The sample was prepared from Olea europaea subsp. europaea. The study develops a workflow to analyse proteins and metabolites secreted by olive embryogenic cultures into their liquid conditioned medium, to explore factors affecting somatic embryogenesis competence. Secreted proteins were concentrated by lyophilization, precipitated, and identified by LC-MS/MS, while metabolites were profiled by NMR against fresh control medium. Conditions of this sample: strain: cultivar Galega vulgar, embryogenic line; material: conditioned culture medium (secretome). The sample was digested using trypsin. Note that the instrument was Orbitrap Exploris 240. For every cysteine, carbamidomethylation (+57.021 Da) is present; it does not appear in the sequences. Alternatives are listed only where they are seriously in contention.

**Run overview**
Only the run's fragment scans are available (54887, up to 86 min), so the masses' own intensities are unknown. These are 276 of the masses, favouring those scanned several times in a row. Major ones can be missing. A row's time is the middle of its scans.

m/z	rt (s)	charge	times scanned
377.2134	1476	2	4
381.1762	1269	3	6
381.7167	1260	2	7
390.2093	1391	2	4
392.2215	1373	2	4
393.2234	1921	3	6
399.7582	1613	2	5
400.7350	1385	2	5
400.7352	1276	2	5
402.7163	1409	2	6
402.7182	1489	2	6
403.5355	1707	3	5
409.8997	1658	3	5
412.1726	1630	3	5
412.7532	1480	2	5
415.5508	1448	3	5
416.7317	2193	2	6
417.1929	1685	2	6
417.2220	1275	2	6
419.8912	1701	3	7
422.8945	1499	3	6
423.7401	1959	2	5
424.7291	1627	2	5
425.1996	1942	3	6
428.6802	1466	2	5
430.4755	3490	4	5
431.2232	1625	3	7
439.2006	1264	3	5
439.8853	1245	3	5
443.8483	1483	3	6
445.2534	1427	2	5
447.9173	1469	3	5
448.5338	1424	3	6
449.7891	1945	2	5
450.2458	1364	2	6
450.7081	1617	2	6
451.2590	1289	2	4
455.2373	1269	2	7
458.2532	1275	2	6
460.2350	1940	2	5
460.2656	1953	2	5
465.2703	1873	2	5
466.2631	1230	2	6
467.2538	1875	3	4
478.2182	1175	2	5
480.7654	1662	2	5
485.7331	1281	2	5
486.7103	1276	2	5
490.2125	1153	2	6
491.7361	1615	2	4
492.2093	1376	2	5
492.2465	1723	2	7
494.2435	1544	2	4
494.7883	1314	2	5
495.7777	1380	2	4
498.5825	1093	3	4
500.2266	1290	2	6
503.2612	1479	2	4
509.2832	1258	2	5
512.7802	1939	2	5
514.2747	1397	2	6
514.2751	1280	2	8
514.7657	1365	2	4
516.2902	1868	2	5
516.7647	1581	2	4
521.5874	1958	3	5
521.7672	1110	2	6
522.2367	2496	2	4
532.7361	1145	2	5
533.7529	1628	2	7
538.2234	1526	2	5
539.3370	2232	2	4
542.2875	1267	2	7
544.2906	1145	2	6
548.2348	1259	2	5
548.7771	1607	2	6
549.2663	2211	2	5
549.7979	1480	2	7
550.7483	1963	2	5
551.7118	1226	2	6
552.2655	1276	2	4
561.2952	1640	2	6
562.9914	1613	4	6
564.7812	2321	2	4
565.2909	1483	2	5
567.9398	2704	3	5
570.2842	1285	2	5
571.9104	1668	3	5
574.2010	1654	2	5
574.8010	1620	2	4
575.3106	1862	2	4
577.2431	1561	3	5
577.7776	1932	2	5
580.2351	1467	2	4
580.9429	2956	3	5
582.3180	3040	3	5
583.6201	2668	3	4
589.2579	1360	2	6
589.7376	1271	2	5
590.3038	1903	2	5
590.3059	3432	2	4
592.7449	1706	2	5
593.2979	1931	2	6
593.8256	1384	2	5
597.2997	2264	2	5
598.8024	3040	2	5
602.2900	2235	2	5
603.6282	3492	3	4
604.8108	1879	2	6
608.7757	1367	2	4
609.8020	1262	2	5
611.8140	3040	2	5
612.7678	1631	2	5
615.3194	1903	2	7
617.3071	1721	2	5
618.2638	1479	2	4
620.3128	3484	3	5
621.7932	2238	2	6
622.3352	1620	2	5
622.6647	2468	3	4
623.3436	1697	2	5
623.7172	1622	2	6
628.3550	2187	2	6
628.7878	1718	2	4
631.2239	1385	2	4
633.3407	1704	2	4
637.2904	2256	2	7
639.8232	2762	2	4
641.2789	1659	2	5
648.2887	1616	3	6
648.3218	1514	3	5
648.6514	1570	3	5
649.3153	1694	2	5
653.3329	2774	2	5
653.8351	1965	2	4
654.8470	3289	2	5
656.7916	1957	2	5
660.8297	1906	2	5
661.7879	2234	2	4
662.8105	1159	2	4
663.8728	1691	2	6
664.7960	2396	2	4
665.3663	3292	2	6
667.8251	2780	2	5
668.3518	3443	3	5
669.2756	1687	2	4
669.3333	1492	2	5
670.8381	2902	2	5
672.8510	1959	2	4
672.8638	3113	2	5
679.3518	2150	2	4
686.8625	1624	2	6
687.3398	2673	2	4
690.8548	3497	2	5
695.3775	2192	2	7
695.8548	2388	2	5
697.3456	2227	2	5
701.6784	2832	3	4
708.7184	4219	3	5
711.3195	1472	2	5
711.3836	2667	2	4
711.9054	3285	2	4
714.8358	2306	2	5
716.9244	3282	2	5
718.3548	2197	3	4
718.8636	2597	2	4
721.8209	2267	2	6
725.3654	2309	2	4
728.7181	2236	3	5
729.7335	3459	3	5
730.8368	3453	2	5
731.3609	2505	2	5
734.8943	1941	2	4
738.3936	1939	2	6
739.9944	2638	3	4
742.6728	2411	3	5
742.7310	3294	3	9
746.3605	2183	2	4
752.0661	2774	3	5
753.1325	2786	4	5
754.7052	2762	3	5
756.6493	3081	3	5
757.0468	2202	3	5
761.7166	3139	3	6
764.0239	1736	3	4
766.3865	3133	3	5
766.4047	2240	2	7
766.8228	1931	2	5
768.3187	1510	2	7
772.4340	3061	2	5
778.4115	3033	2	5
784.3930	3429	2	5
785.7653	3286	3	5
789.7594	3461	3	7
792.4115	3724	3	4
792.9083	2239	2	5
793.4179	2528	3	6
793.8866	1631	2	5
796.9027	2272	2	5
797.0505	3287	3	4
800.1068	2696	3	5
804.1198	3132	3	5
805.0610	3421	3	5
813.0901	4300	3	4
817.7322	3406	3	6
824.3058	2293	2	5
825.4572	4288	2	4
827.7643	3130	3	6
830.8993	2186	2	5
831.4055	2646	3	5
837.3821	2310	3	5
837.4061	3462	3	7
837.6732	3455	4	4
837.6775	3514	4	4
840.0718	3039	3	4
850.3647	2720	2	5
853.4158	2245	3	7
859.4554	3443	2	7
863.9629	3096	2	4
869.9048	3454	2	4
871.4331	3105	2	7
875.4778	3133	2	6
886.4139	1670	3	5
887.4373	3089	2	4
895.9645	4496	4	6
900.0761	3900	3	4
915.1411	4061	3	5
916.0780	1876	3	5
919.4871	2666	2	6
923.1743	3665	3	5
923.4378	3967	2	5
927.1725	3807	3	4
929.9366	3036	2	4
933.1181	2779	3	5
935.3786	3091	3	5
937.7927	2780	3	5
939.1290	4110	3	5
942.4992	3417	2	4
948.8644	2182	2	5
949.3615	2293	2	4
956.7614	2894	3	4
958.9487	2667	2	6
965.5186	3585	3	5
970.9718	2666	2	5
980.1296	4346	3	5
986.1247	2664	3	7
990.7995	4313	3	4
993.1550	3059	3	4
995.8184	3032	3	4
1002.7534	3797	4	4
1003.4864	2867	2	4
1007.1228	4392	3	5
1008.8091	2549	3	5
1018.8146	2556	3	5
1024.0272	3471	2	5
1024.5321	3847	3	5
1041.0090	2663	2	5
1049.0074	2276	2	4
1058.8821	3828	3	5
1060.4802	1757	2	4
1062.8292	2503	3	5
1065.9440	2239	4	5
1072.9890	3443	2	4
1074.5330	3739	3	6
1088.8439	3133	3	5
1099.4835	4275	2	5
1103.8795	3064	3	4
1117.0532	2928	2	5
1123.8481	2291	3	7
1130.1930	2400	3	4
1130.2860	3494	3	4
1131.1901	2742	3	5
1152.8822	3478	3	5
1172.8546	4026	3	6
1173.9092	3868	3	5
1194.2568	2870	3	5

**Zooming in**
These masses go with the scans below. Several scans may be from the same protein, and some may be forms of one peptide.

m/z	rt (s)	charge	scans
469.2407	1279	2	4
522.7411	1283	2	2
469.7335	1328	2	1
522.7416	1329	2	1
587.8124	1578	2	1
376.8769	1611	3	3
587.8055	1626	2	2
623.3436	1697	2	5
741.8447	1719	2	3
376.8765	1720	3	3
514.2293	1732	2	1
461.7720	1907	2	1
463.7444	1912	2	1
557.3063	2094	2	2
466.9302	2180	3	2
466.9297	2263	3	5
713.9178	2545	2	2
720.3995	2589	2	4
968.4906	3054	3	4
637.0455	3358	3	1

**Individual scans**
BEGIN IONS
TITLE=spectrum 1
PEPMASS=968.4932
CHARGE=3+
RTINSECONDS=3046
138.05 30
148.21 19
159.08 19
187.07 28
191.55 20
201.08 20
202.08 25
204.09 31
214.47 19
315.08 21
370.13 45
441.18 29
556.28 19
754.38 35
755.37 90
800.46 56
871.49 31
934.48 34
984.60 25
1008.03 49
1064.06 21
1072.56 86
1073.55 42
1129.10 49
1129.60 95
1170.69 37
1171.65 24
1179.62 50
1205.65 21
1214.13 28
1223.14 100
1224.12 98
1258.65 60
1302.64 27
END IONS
Labelled peaks: 800.46 y7, 871.49 y8 +A, 984.60 y9 +L, 1170.69 y11 +SV, 934.48 y18²⁺, 1008.03 y19²⁺ +F, 1072.56 y20²⁺ +E, 1129.10 y21²⁺ +L, 1179.62 y22²⁺ +T, 1223.14 y23²⁺ +S, 1258.65 y24²⁺ +A, 187.07 b2 +DA, 1214.13 b24²⁺, 1064.06 y20-NH3²⁺, 370.13 b4-H2O, 441.18 b5-H2O, 159.08 a2, 202.08 int. NS, 1129.60 y21²⁺ 13C
Matches:
* DANSASTLEFNSARPGDSVLAPLLTNSR 0.90

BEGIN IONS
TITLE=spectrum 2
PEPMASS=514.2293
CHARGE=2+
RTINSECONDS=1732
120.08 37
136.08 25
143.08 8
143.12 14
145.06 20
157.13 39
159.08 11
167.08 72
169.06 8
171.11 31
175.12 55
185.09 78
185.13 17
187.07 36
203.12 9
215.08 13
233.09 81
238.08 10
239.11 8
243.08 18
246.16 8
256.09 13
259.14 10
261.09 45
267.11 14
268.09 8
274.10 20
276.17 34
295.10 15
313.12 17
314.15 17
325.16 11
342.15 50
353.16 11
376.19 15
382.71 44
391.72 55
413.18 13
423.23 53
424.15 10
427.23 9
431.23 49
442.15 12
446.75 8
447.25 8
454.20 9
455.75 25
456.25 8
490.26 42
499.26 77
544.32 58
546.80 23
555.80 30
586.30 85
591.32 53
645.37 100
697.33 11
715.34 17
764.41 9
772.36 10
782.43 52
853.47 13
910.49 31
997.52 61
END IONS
Labelled peaks: 175.12 y1 +R, 276.17 y2 +T, 423.23 y3 +F, 586.30 y4 +Y, 715.34 y5 +E, 772.36 y6 +G, 169.06 b2 +(-17.03)-QG, 256.09 b3 +S, 313.12 b4 +G, 442.15 b5 +E, 259.14 y2-NH3, 697.33 y5-H2O, 238.08 b3-H2O, 295.10 b4-H2O, 424.15 b5-H2O, 274.10 int. SGE, 120.08 imm(F), 136.08 imm(Y)
Matches:
* (-17.03)-QGSGEYFTR 0.99

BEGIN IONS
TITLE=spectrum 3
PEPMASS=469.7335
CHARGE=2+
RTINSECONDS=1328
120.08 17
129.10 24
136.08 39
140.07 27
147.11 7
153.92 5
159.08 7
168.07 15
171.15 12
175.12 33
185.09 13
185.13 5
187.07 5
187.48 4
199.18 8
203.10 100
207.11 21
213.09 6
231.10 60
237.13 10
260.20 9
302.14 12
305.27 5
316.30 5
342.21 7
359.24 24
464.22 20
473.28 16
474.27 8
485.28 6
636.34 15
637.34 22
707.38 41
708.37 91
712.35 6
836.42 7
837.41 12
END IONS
Labelled peaks: 175.12 y1 +R, 359.24 y3 +AL, 474.27 y4 +N(+0.98), 637.34 y5 +Y, 708.37 y6 +A, 837.41 y7 +E, 231.10 b2 +TE, 302.14 b3 +A, 342.21 y3-NH3, 213.09 b2-H2O, 203.10 a2, 159.08 int. N(+0.98)A-CO, 185.13 int. AL, 187.07 int. N(+0.98)A, 136.08 imm(Y)
Matches:
* TEAYN(+0.98)ALR 0.90

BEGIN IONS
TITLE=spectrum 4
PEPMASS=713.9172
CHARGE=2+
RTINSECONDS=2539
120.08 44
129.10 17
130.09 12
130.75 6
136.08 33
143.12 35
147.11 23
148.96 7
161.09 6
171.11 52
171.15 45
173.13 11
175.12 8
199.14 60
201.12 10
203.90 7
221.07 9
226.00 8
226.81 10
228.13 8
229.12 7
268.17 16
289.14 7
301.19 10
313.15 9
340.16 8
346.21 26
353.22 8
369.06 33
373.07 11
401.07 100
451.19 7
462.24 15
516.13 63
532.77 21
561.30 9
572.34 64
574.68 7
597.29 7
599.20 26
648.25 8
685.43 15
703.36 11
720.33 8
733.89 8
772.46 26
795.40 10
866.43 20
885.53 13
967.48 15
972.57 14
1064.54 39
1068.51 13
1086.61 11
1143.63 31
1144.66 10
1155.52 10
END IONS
Labelled peaks: 147.11 y1 +K, 572.34 y5, 685.43 y6 +L, 772.46 y7 +S, 885.53 y8 +L, 972.57 y9 +S, 1086.61 y11 +GG, 1143.63 y12 +G, 171.11 b2 +LG, 129.10 y1-H2O, 130.09 y1-NH3, 143.12 a2, 228.13 int. GLG, 313.15 int. PSQ
Matches:
* LGLGGGSLSLPSQIK 0.99

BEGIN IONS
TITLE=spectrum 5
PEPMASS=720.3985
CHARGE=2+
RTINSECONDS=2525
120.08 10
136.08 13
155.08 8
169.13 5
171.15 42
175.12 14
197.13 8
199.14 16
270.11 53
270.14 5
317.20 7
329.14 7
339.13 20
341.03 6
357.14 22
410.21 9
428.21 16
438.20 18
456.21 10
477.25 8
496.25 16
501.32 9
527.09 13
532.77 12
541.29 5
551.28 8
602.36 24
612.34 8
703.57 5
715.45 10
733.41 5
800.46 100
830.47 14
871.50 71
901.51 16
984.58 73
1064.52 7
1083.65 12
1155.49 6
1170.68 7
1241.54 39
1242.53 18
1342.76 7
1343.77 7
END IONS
Against scan 1, this peptide measures about 1463.68 Da lighter. Recurring here: that scan's y7, y8, y9 and y11.
Labelled peaks: 175.12 y1 +R, 477.25 y4 +TNS, 800.46 y7 +PLL, 871.50 y8 +A, 984.58 y9 +L, 1083.65 y10 +V, 1170.68 y11 +S, 155.08 b2 +PG, 270.11 b3 +D, 357.14 b4 +S, 456.21 b5 +V, 339.13 b4-H2O, 438.20 b5-H2O, 551.28 b6-H2O, 329.14 a4, 428.21 a5
Matches:
* PGDSVLAPLLTNSR 0.99

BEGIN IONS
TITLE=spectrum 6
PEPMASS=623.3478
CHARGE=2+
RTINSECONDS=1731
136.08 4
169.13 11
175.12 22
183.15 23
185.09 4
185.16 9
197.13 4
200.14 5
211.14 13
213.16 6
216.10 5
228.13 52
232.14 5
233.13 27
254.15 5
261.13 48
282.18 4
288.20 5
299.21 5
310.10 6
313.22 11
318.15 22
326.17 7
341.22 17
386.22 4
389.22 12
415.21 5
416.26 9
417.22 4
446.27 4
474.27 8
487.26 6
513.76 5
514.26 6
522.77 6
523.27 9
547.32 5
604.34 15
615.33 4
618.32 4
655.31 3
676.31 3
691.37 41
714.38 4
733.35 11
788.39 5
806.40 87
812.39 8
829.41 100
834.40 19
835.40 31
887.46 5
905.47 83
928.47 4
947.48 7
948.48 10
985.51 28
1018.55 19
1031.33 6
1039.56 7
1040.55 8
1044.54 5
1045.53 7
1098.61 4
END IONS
Labelled peaks: 175.12 y1 +R, 446.27 y4 +AVT, 547.32 y5 +T, 604.34 y6 +G, 691.37 y7 +S, 806.40 y8 +D, 905.47 y9 +V, 1018.55 y10 +I, 228.13 b3 +GGI, 341.22 b4 +I, 788.39 y8-H2O, 887.46 y9-H2O, 200.14 a3, 313.22 a4
Matches:
* GGIIVDSGTAVTR 0.99

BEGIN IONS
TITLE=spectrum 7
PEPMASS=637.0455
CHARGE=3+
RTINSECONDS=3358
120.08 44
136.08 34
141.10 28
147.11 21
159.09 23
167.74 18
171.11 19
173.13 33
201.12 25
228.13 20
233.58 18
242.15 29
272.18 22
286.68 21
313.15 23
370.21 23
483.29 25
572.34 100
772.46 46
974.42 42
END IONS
Compared with scan 4, this peptide measures about 482.29 Da heavier. Recurring here: that scan's b2, y1, y5 and y7.
Labelled peaks: 147.11 y1 +K, 572.34 y5, 286.68 y5²⁺, 772.46 y7 +SL, 171.11 b2 +IG, 242.15 b3 +A, 370.21 b5 +AG, 483.29 b6 +L, 173.13 int. SL-CO, 201.12 int. SL, 228.13 int. GLG, 313.15 int. PSQ
Matches:
* IGAAGLLGLGGGSLSLPSQIK 0.90

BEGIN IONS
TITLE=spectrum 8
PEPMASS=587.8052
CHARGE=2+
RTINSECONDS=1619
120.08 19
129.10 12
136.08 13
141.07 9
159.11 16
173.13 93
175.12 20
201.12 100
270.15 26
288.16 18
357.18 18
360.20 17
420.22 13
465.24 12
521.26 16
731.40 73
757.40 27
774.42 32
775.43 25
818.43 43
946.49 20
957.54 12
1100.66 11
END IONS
Labelled peaks: 175.12 y1 +R, 420.22 y4 +SGT, 521.26 y5 +T, 731.40 y7 +PI, 818.43 y8 +S, 946.49 y9 +Q, 357.18 b3 +DLQ, 465.24 y9-NH3²⁺, 201.12 a2
Matches:
* DLQSPITSGTR 0.99

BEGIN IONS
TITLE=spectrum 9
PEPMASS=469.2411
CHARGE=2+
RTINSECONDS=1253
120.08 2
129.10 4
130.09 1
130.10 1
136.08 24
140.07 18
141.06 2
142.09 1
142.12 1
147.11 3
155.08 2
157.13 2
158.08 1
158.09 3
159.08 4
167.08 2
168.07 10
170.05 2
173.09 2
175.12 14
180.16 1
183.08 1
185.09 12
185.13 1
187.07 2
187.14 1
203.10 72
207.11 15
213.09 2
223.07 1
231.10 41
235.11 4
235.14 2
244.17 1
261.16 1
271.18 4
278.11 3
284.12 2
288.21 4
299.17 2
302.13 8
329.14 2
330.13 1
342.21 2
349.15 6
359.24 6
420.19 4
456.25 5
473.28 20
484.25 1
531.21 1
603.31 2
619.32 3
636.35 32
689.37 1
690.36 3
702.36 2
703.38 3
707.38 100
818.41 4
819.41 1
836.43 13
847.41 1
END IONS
Relative to scan 3, the neutral mass is about 0.98 Da lighter. The peaks in common include that scan's b2, b3, y1 and y3. Shifted by that mass: that scan's y4 to 473.28, y5 to 636.35, y6 to 707.38, y7 to 836.43.
Labelled peaks: 175.12 y1 +R, 288.21 y2 +L, 359.24 y3 +A, 473.28 y4 +N, 636.35 y5 +Y, 707.38 y6 +A, 836.43 y7 +E, 231.10 b2 +TE, 302.13 b3 +A, 158.09 y1-NH3, 271.18 y2-NH3, 342.21 y3-NH3, 456.25 y4-NH3, 619.32 y5-NH3, 690.36 y6-NH3, 818.41 y7-H2O, 819.41 y7-NH3, 213.09 b2-H2O, 284.12 b3-H2O, 203.10 a2, 157.13 int. AL-CO, 185.13 int. AL, 207.11 int. AY-CO, 235.11 int. AY, 278.11 int. YN, 299.17 int. NAL, 349.15 int. AYN, 420.19 int. AYNA, 136.08 imm(Y)
Matches:
* TEAYNALR 0.99

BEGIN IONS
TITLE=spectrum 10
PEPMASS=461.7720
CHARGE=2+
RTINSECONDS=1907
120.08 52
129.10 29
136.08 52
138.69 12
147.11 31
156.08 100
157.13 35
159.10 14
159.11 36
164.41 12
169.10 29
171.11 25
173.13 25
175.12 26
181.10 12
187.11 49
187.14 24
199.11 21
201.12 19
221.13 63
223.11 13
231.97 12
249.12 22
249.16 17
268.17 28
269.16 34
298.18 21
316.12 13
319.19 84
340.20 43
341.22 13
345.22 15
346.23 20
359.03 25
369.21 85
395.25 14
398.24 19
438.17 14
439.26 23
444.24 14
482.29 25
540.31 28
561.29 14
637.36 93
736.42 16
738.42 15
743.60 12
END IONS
Labelled peaks: 156.08 y1 +H, 269.16 y2 +L, 340.20 y3 +A, 439.26 y4 +V, 540.31 y5 +T, 637.36 y6 +P, 319.19 y6²⁺, 736.42 y7 +V, 187.11 b2 +VS, 169.10 b2-H2O, 268.17 b3-H2O, 159.11 a2, 171.11 int. VA, 173.13 int. TV-CO, 181.10 int. PT-H2O, 199.11 int. PT, 201.12 int. TV, 298.18 int. VPT, 369.21 int. PTVA, 482.29 int. PTVAL
Matches:
* VSVPTVALH 0.99

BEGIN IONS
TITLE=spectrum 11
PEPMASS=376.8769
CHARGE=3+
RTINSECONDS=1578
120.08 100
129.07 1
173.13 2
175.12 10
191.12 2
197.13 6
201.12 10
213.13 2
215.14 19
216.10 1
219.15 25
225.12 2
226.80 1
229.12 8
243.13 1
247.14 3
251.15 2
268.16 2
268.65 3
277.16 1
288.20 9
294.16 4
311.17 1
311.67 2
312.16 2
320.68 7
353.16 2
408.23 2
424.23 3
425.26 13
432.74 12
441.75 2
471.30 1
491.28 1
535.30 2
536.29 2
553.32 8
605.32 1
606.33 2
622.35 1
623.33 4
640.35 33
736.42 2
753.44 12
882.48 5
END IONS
Labelled peaks: 175.12 y1 +R, 288.20 y2 +L, 425.26 y3 +H, 213.13 y3²⁺, 553.32 y4 +Q, 277.16 y4²⁺, 640.35 y5 +S, 320.68 y5²⁺, 753.44 y6 +L, 882.48 y7 +E, 441.75 y7²⁺, 491.28 y8²⁺ +V, 247.14 b2 +FV, 408.23 y3-NH3, 536.29 y4-NH3, 268.65 y4-NH3²⁺, 622.35 y5-H2O, 623.33 y5-NH3, 311.67 y5-H2O²⁺, 432.74 y7-H2O²⁺, 219.15 a2, 173.13 int. LS-CO, 201.12 int. LS, 215.14 int. EL-CO, 216.10 int. SQ, 225.12 int. EL-H2O, 229.12 int. VE, 243.13 int. EL, 251.15 int. HL, 353.16 int. SQH, 120.08 imm(F)
Matches:
* FVELSQHLR 0.99

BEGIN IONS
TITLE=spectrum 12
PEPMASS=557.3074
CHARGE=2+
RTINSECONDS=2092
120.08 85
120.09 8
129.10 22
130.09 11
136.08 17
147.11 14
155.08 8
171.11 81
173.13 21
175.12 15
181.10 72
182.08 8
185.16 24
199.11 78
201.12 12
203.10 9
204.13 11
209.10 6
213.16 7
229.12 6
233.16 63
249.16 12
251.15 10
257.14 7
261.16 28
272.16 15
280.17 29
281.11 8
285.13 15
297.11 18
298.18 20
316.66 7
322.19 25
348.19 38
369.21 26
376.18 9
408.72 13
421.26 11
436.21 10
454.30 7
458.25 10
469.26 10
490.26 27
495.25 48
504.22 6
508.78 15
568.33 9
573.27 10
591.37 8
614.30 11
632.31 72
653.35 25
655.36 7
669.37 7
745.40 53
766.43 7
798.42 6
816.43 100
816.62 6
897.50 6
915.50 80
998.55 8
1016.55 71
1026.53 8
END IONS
Labelled peaks: 147.11 y1 +K, 204.13 y2 +G, 261.16 y3 +G, 348.19 y4 +S, 495.25 y5 +F, 632.31 y6 +H, 316.66 y6²⁺, 745.40 y7 +L, 816.43 y8 +A, 408.72 y8²⁺, 915.50 y9 +V, 458.25 y9²⁺, 1016.55 y10 +T, 508.78 y10²⁺, 199.11 b2 +PT, 298.18 b3 +V, 369.21 b4 +A, 766.43 b7 +LHF, 129.10 y1-H2O, 130.09 y1-NH3, 614.30 y6-H2O, 798.42 y8-H2O, 897.50 y9-H2O, 998.55 y10-H2O, 181.10 b2-H2O, 280.17 b3-H2O, 171.11 a2, 173.13 int. TV-CO, 201.12 int. TV, 251.15 int. LH, 257.14 int. HF-CO, 272.16 int. TVA, 285.13 int. HF, 322.19 int. ALH, 421.26 int. VALH, 469.26 int. ALHF, 120.08 imm(F)
Matches:
* PTVALHFSGGK 0.99

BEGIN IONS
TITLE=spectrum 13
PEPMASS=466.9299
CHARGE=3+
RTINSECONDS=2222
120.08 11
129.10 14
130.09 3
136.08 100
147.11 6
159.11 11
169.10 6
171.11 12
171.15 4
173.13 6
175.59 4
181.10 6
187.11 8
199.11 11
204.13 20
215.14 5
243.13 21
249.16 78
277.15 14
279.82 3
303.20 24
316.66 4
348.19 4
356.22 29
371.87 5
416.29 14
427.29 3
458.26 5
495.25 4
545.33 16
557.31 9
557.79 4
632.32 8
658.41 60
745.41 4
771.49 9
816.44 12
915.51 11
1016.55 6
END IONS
Compared with scan 12, the neutral mass is about 285.17 Da heavier. Recurring here: that scan's y5, y6, y6²⁺, y7, y8, y9, y9²⁺ and y10.
Labelled peaks: 147.11 y1 +K, 204.13 y2 +G, 348.19 y4 +SG, 495.25 y5 +F, 632.32 y6 +H, 316.66 y6²⁺, 745.41 y7 +L, 816.44 y8 +A, 915.51 y9 +V, 458.26 y9²⁺, 1016.55 y10 +T, 557.31 y11²⁺ +P, 371.87 y11³⁺, 187.11 b2 +VS, 129.10 y1-H2O, 130.09 y1-NH3, 169.10 b2-H2O, 159.11 a2, 120.08 imm(F)
Matches:
* VSVPTVALHFSGGK 0.99

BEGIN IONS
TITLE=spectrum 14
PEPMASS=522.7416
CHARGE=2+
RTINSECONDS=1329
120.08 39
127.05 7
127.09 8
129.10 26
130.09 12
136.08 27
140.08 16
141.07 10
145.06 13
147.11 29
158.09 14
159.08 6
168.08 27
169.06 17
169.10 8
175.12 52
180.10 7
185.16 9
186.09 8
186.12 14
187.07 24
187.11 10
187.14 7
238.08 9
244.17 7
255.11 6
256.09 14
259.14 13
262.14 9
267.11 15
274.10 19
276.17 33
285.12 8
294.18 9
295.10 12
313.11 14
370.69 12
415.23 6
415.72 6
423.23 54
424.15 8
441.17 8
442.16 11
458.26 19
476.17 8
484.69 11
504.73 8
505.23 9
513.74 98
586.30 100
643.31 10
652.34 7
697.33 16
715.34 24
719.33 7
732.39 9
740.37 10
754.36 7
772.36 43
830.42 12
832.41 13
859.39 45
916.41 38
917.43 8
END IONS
Against scan 2, this peptide measures about 17.02 Da heavier. The peaks in common include that scan's y1, y2, y3, y4, y5 and y6. Shifted by that mass: scan 2's b2 to 186.09.
Labelled peaks: 175.12 y1 +R, 276.17 y2 +T, 423.23 y3 +F, 586.30 y4 +Y, 715.34 y5 +E, 772.36 y6 +G, 859.39 y7 +S, 916.41 y8 +G, 186.09 b2 +QG, 259.14 y2-NH3, 697.33 y5-H2O, 168.08 b2-H2O, 169.06 b2-NH3, 255.11 b3-H2O, 256.09 b3-NH3, 313.11 b4-NH3, 441.17 b5-H2O, 442.16 b5-NH3, 158.09 a2, 513.74 parent-H2O²⁺, 127.05 int. GS-H2O, 145.06 int. GS, 159.08 int. GE-CO, 187.07 int. GE, 274.10 int. SGE, 120.08 imm(F), 136.08 imm(Y)
Matches:
* QGSGEYFTR 0.99

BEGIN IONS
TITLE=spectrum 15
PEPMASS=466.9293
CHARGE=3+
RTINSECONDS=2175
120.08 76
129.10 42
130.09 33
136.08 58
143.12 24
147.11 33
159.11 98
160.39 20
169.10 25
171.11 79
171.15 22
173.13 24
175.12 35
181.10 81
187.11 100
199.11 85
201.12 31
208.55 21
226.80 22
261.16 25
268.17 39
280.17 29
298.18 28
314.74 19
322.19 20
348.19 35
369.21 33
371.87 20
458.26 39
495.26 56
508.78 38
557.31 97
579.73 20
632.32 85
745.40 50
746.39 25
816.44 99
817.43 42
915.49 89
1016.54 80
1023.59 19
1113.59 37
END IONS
The same precursor as scan 13. Shared peaks include that scan's y5, y6, y7, y8, y9, y9²⁺, y10 and y11²⁺.
Labelled peaks: 147.11 y1 +K, 261.16 y3 +GG, 348.19 y4 +S, 495.26 y5 +F, 632.32 y6 +H, 745.40 y7 +L, 816.44 y8 +A, 915.49 y9 +V, 458.26 y9²⁺, 1016.54 y10 +T, 508.78 y10²⁺, 1113.59 y11 +P, 557.31 y11²⁺, 187.11 b2 +VS, 129.10 y1-H2O, 130.09 y1-NH3, 169.10 b2-H2O, 268.17 b3-H2O, 159.11 a2, 143.12 int. VA-CO, 171.11 int. VA, 173.13 int. TV-CO, 181.10 int. PT-H2O, 199.11 int. PT, 201.12 int. TV, 280.17 int. VPT-H2O, 298.18 int. VPT, 322.19 int. ALH, 369.21 int. PTVA, 120.08 imm(F)
Matches:
* VSVPTVALHFSGGK 0.99

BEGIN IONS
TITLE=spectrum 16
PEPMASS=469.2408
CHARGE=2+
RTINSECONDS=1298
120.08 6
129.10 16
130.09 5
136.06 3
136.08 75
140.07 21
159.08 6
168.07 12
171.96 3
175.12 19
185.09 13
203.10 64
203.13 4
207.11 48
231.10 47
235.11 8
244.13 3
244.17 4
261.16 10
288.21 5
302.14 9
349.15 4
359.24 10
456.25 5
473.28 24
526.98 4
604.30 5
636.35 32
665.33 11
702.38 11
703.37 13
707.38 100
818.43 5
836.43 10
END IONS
Same precursor as scan 9. Recurring here: scan 9's b3, y1, y2, y3, y4, y5, y6 and y7.
Labelled peaks: 175.12 y1 +R, 288.21 y2 +L, 359.24 y3 +A, 473.28 y4 +N, 636.35 y5 +Y, 707.38 y6 +A, 836.43 y7 +E, 231.10 b2 +TE, 302.14 b3 +A, 456.25 y4-NH3, 818.43 y7-H2O, 203.10 a2, 207.11 int. AY-CO, 235.11 int. AY, 349.15 int. AYN, 136.08 imm(Y)
Matches:
* TEAYNALR 0.99

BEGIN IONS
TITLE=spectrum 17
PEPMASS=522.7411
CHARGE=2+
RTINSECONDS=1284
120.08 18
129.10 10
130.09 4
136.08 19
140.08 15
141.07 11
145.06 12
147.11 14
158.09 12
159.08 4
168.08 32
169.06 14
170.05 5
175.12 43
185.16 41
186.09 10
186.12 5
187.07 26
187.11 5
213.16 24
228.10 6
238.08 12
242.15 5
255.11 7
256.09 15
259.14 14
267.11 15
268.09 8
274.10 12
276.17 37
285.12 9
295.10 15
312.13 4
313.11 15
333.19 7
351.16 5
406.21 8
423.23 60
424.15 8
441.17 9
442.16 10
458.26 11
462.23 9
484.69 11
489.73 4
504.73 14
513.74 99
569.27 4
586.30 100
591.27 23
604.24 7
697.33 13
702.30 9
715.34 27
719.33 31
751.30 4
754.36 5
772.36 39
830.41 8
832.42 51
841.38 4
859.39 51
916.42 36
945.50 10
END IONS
Same precursor as scan 14. Shared peaks include scan 14's y1, y2, y3, y4, y5, y6, y7 and y8.
Labelled peaks: 175.12 y1 +R, 276.17 y2 +T, 423.23 y3 +F, 586.30 y4 +Y, 715.34 y5 +E, 772.36 y6 +G, 859.39 y7 +S, 916.42 y8 +G, 186.09 b2 +QG, 259.14 y2-NH3, 406.21 y3-NH3, 569.27 y4-NH3, 697.33 y5-H2O, 754.36 y6-H2O, 841.38 y7-H2O, 168.08 b2-H2O, 169.06 b2-NH3, 255.11 b3-H2O, 256.09 b3-NH3, 312.13 b4-H2O, 313.11 b4-NH3, 441.17 b5-H2O, 442.16 b5-NH3, 604.24 b6-H2O, 751.30 b7-H2O, 158.09 a2, 513.74 parent-H2O²⁺, 145.06 int. GS, 159.08 int. GE-CO, 187.07 int. GE, 274.10 int. SGE, 120.08 imm(F), 136.08 imm(Y)
Matches:
* QGSGEYFTR 0.99

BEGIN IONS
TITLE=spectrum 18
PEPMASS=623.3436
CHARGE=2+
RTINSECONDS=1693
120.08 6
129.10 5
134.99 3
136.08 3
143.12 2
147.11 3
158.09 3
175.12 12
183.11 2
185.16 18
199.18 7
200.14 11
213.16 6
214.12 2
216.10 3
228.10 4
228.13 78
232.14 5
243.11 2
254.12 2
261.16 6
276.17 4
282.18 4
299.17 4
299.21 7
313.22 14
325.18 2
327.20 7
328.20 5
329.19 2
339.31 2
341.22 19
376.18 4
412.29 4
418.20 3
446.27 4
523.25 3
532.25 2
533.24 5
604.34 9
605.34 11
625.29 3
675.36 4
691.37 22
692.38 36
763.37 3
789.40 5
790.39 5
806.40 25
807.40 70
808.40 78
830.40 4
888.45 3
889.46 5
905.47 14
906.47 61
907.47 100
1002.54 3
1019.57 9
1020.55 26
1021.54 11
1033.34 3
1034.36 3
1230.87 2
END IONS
Same precursor as scan 6. The peaks in common include that scan's b3, b4, y1, y4, y6, y7, y8 and y9.
Labelled peaks: 175.12 y1 +R, 276.17 y2 +T, 446.27 y4 +AV, 604.34 y6 +GT, 691.37 y7 +S, 806.40 y8 +D, 905.47 y9 +V, 228.13 b3 +GGI, 341.22 b4 +I, 158.09 y1-NH3, 888.45 y9-NH3, 200.14 a3, 313.22 a4
Matches:
* GGIIVDSGTAVTR 0.99

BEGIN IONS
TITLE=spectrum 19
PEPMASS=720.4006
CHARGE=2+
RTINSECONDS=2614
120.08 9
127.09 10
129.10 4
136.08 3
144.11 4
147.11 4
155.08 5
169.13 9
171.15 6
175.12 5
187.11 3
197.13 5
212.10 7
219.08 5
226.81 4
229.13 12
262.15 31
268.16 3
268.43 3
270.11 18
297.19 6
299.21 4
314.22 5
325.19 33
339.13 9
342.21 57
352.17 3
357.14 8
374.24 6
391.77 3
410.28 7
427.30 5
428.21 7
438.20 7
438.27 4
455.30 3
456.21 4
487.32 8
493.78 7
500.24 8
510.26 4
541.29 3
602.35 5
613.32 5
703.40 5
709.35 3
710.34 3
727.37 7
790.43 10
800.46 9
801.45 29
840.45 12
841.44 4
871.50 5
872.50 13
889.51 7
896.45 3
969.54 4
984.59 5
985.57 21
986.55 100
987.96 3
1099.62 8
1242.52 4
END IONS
The same precursor as scan 5. The peaks in common include that scan's b2, b3, b4, b5, y1, y7, y8 and y9.
Labelled peaks: 175.12 y1 +R, 262.15 y2 +S, 703.40 y6, 800.46 y7 +P, 871.50 y8 +A, 984.59 y9 +L, 155.08 b2 +PG, 270.11 b3 +D, 357.14 b4 +S, 456.21 b5 +V, 339.13 b4-H2O, 438.20 b5-H2O, 127.09 a2, 428.21 a5
Matches:
* PGDSVLAPLLTNSR 0.99

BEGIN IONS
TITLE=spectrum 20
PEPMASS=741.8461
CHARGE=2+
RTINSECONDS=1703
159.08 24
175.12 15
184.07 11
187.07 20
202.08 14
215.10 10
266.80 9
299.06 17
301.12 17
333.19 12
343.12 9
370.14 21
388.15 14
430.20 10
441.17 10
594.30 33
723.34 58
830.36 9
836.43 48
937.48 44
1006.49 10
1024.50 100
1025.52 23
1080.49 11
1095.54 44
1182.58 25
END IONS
Labelled peaks: 175.12 y1 +R, 333.19 y3 +SA, 594.30 y5 +FN, 723.34 y6 +E, 836.43 y7 +L, 937.48 y8 +T, 1024.50 y9 +S, 1095.54 y10 +A, 1182.58 y11 +S, 187.07 b2 +DA, 301.12 b3 +N, 388.15 b4 +S, 430.20 y4-NH3, 1006.49 y9-H2O, 370.14 b4-H2O, 441.17 b5-H2O, 159.08 a2, 184.07 int. NS-H2O, 202.08 int. NS
Matches:
* DANSASTLEFNSAR 0.99

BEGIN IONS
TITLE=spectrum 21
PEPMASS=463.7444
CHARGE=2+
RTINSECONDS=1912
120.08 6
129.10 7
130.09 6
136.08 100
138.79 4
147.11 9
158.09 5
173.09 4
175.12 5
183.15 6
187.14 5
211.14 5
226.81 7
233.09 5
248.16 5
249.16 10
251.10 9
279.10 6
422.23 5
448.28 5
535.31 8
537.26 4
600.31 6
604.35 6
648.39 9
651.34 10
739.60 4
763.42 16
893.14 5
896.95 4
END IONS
Labelled peaks: 147.11 y1 +K, 248.16 y2 +T, 448.28 y4 +SL, 535.31 y5 +S, 648.39 y6 +L, 763.42 y7 +D, 279.10 b2 +YD, 129.10 y1-H2O, 130.09 y1-NH3, 251.10 a2, 136.08 imm(Y)
Matches:
* YDLSSLTK 0.99

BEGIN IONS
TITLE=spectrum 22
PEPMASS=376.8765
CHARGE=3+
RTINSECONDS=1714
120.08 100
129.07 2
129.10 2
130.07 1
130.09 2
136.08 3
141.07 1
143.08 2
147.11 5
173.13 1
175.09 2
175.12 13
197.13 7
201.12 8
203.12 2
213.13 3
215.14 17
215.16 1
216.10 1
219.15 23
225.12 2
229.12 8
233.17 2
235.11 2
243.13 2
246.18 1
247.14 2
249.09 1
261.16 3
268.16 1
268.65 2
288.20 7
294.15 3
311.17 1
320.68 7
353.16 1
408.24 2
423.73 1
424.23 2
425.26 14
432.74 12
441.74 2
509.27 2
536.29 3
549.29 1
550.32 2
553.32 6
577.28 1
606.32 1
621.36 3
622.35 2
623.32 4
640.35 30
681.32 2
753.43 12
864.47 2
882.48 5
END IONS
Same precursor as scan 11, but 2 min later. Recurring here: scan 11's y3, y3²⁺, y4, y5, y5²⁺, y6, y7 and y7²⁺.
Labelled peaks: 175.12 y1 +R, 288.20 y2 +L, 425.26 y3 +H, 213.13 y3²⁺, 553.32 y4 +Q, 640.35 y5 +S, 320.68 y5²⁺, 753.43 y6 +L, 882.48 y7 +E, 441.74 y7²⁺, 247.14 b2 +FV, 408.24 y3-NH3, 536.29 y4-NH3, 268.65 y4-NH3²⁺, 622.35 y5-H2O, 864.47 y7-H2O, 432.74 y7-H2O²⁺, 219.15 a2, 173.13 int. LS-CO, 201.12 int. LS, 215.14 int. EL-CO, 216.10 int. SQ, 225.12 int. EL-H2O, 229.12 int. VE, 243.13 int. EL, 353.16 int. SQH, 120.08 imm(F)
Matches:
* FVELSQHLR 0.99

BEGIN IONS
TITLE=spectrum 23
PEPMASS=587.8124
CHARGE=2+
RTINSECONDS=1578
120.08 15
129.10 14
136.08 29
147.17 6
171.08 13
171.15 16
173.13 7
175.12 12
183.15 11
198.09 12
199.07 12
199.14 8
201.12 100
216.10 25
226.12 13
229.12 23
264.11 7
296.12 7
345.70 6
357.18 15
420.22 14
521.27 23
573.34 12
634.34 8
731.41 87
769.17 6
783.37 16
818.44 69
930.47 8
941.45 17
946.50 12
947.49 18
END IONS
Same precursor as scan 8. The peaks in common include scan 8's b3, y1, y4, y5, y7, y8 and y9.
Labelled peaks: 175.12 y1 +R, 420.22 y4 +SGT, 521.27 y5 +T, 634.34 y6 +I, 731.41 y7 +P, 818.44 y8 +S, 946.50 y9 +Q, 229.12 b2 +DL, 357.18 b3 +Q, 201.12 a2, 198.09 int. QS-H2O, 216.10 int. QS
Matches:
* DLQSPITSGTR 0.90

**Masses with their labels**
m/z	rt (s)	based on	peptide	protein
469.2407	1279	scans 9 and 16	TEAYNALR	ASPARTIC PROTEASE IN GUARD CELL 1-like (A0A8S0S7R2)
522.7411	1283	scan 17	QGSGEYFTR	ASPARTIC PROTEASE IN GUARD CELL 1-like (A0A8S0S7R2)
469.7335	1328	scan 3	TEAYN(+0.98)ALR	ASPARTIC PROTEASE IN GUARD CELL 1-like (A0A8S0S7R2)
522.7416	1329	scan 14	QGSGEYFTR	ASPARTIC PROTEASE IN GUARD CELL 1-like (A0A8S0S7R2)
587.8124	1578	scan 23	DLQSPITSGTR	ASPARTIC PROTEASE IN GUARD CELL 1-like (A0A8S0S7R2)
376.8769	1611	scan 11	FVELSQHLR	ASPARTIC PROTEASE IN GUARD CELL 1-like (A0A8S0S7R2)
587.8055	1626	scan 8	DLQSPITSGTR	ASPARTIC PROTEASE IN GUARD CELL 1-like (A0A8S0S7R2)
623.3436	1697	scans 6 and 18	GGIIVDSGTAVTR	ASPARTIC PROTEASE IN GUARD CELL 1-like (A0A8S0S7R2)
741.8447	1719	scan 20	DANSASTLEFNSAR	ASPARTIC PROTEASE IN GUARD CELL 1-like (A0A8S0S7R2)
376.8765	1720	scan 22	FVELSQHLR	ASPARTIC PROTEASE IN GUARD CELL 1-like (A0A8S0S7R2)
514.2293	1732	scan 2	(-17.03)-QGSGEYFTR	ASPARTIC PROTEASE IN GUARD CELL 1-like (A0A8S0S7R2)
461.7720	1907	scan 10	VSVPTVALH	ASPARTIC PROTEASE IN GUARD CELL 1-like (A0A8S0S7R2)
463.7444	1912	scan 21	YDLSSLTK	ASPARTIC PROTEASE IN GUARD CELL 1-like (A0A8S0S7R2)
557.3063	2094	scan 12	PTVALHFSGGK	ASPARTIC PROTEASE IN GUARD CELL 1-like (A0A8S0S7R2)
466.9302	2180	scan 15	VSVPTVALHFSGGK	ASPARTIC PROTEASE IN GUARD CELL 1-like (A0A8S0S7R2)
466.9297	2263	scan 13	VSVPTVALHFSGGK	ASPARTIC PROTEASE IN GUARD CELL 1-like (A0A8S0S7R2)
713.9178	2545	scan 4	LGLGGGSLSLPSQIK	ASPARTIC PROTEASE IN GUARD CELL 1-like (A0A8S0S7R2)
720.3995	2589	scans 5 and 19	PGDSVLAPLLTNSR	ASPARTIC PROTEASE IN GUARD CELL 1-like (A0A8S0S7R2)
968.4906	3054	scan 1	DANSASTLEFNSARPGDSVLAPLLTNSR	ASPARTIC PROTEASE IN GUARD CELL 1-like (A0A8S0S7R2)
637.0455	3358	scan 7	IGAAGLLGLGGGSLSLPSQIK	ASPARTIC PROTEASE IN GUARD CELL 1-like (A0A8S0S7R2)

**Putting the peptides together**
- Scans 1, 2, 3, 4, 5, 6, 7, 8, 9, 10, 11, 12, 13, 14, 15, 16, 17, 18, 19, 20, 21, 22 and 23: 14 peptides of ASPARTIC PROTEASE IN GUARD CELL 1-like (OLEA9_A087094, A0A8S0S7R2). These scans cover residues 131-150, 265-285, 297-324, 358-370, 373-380, 383-391 and 403-424 of its 483 residues.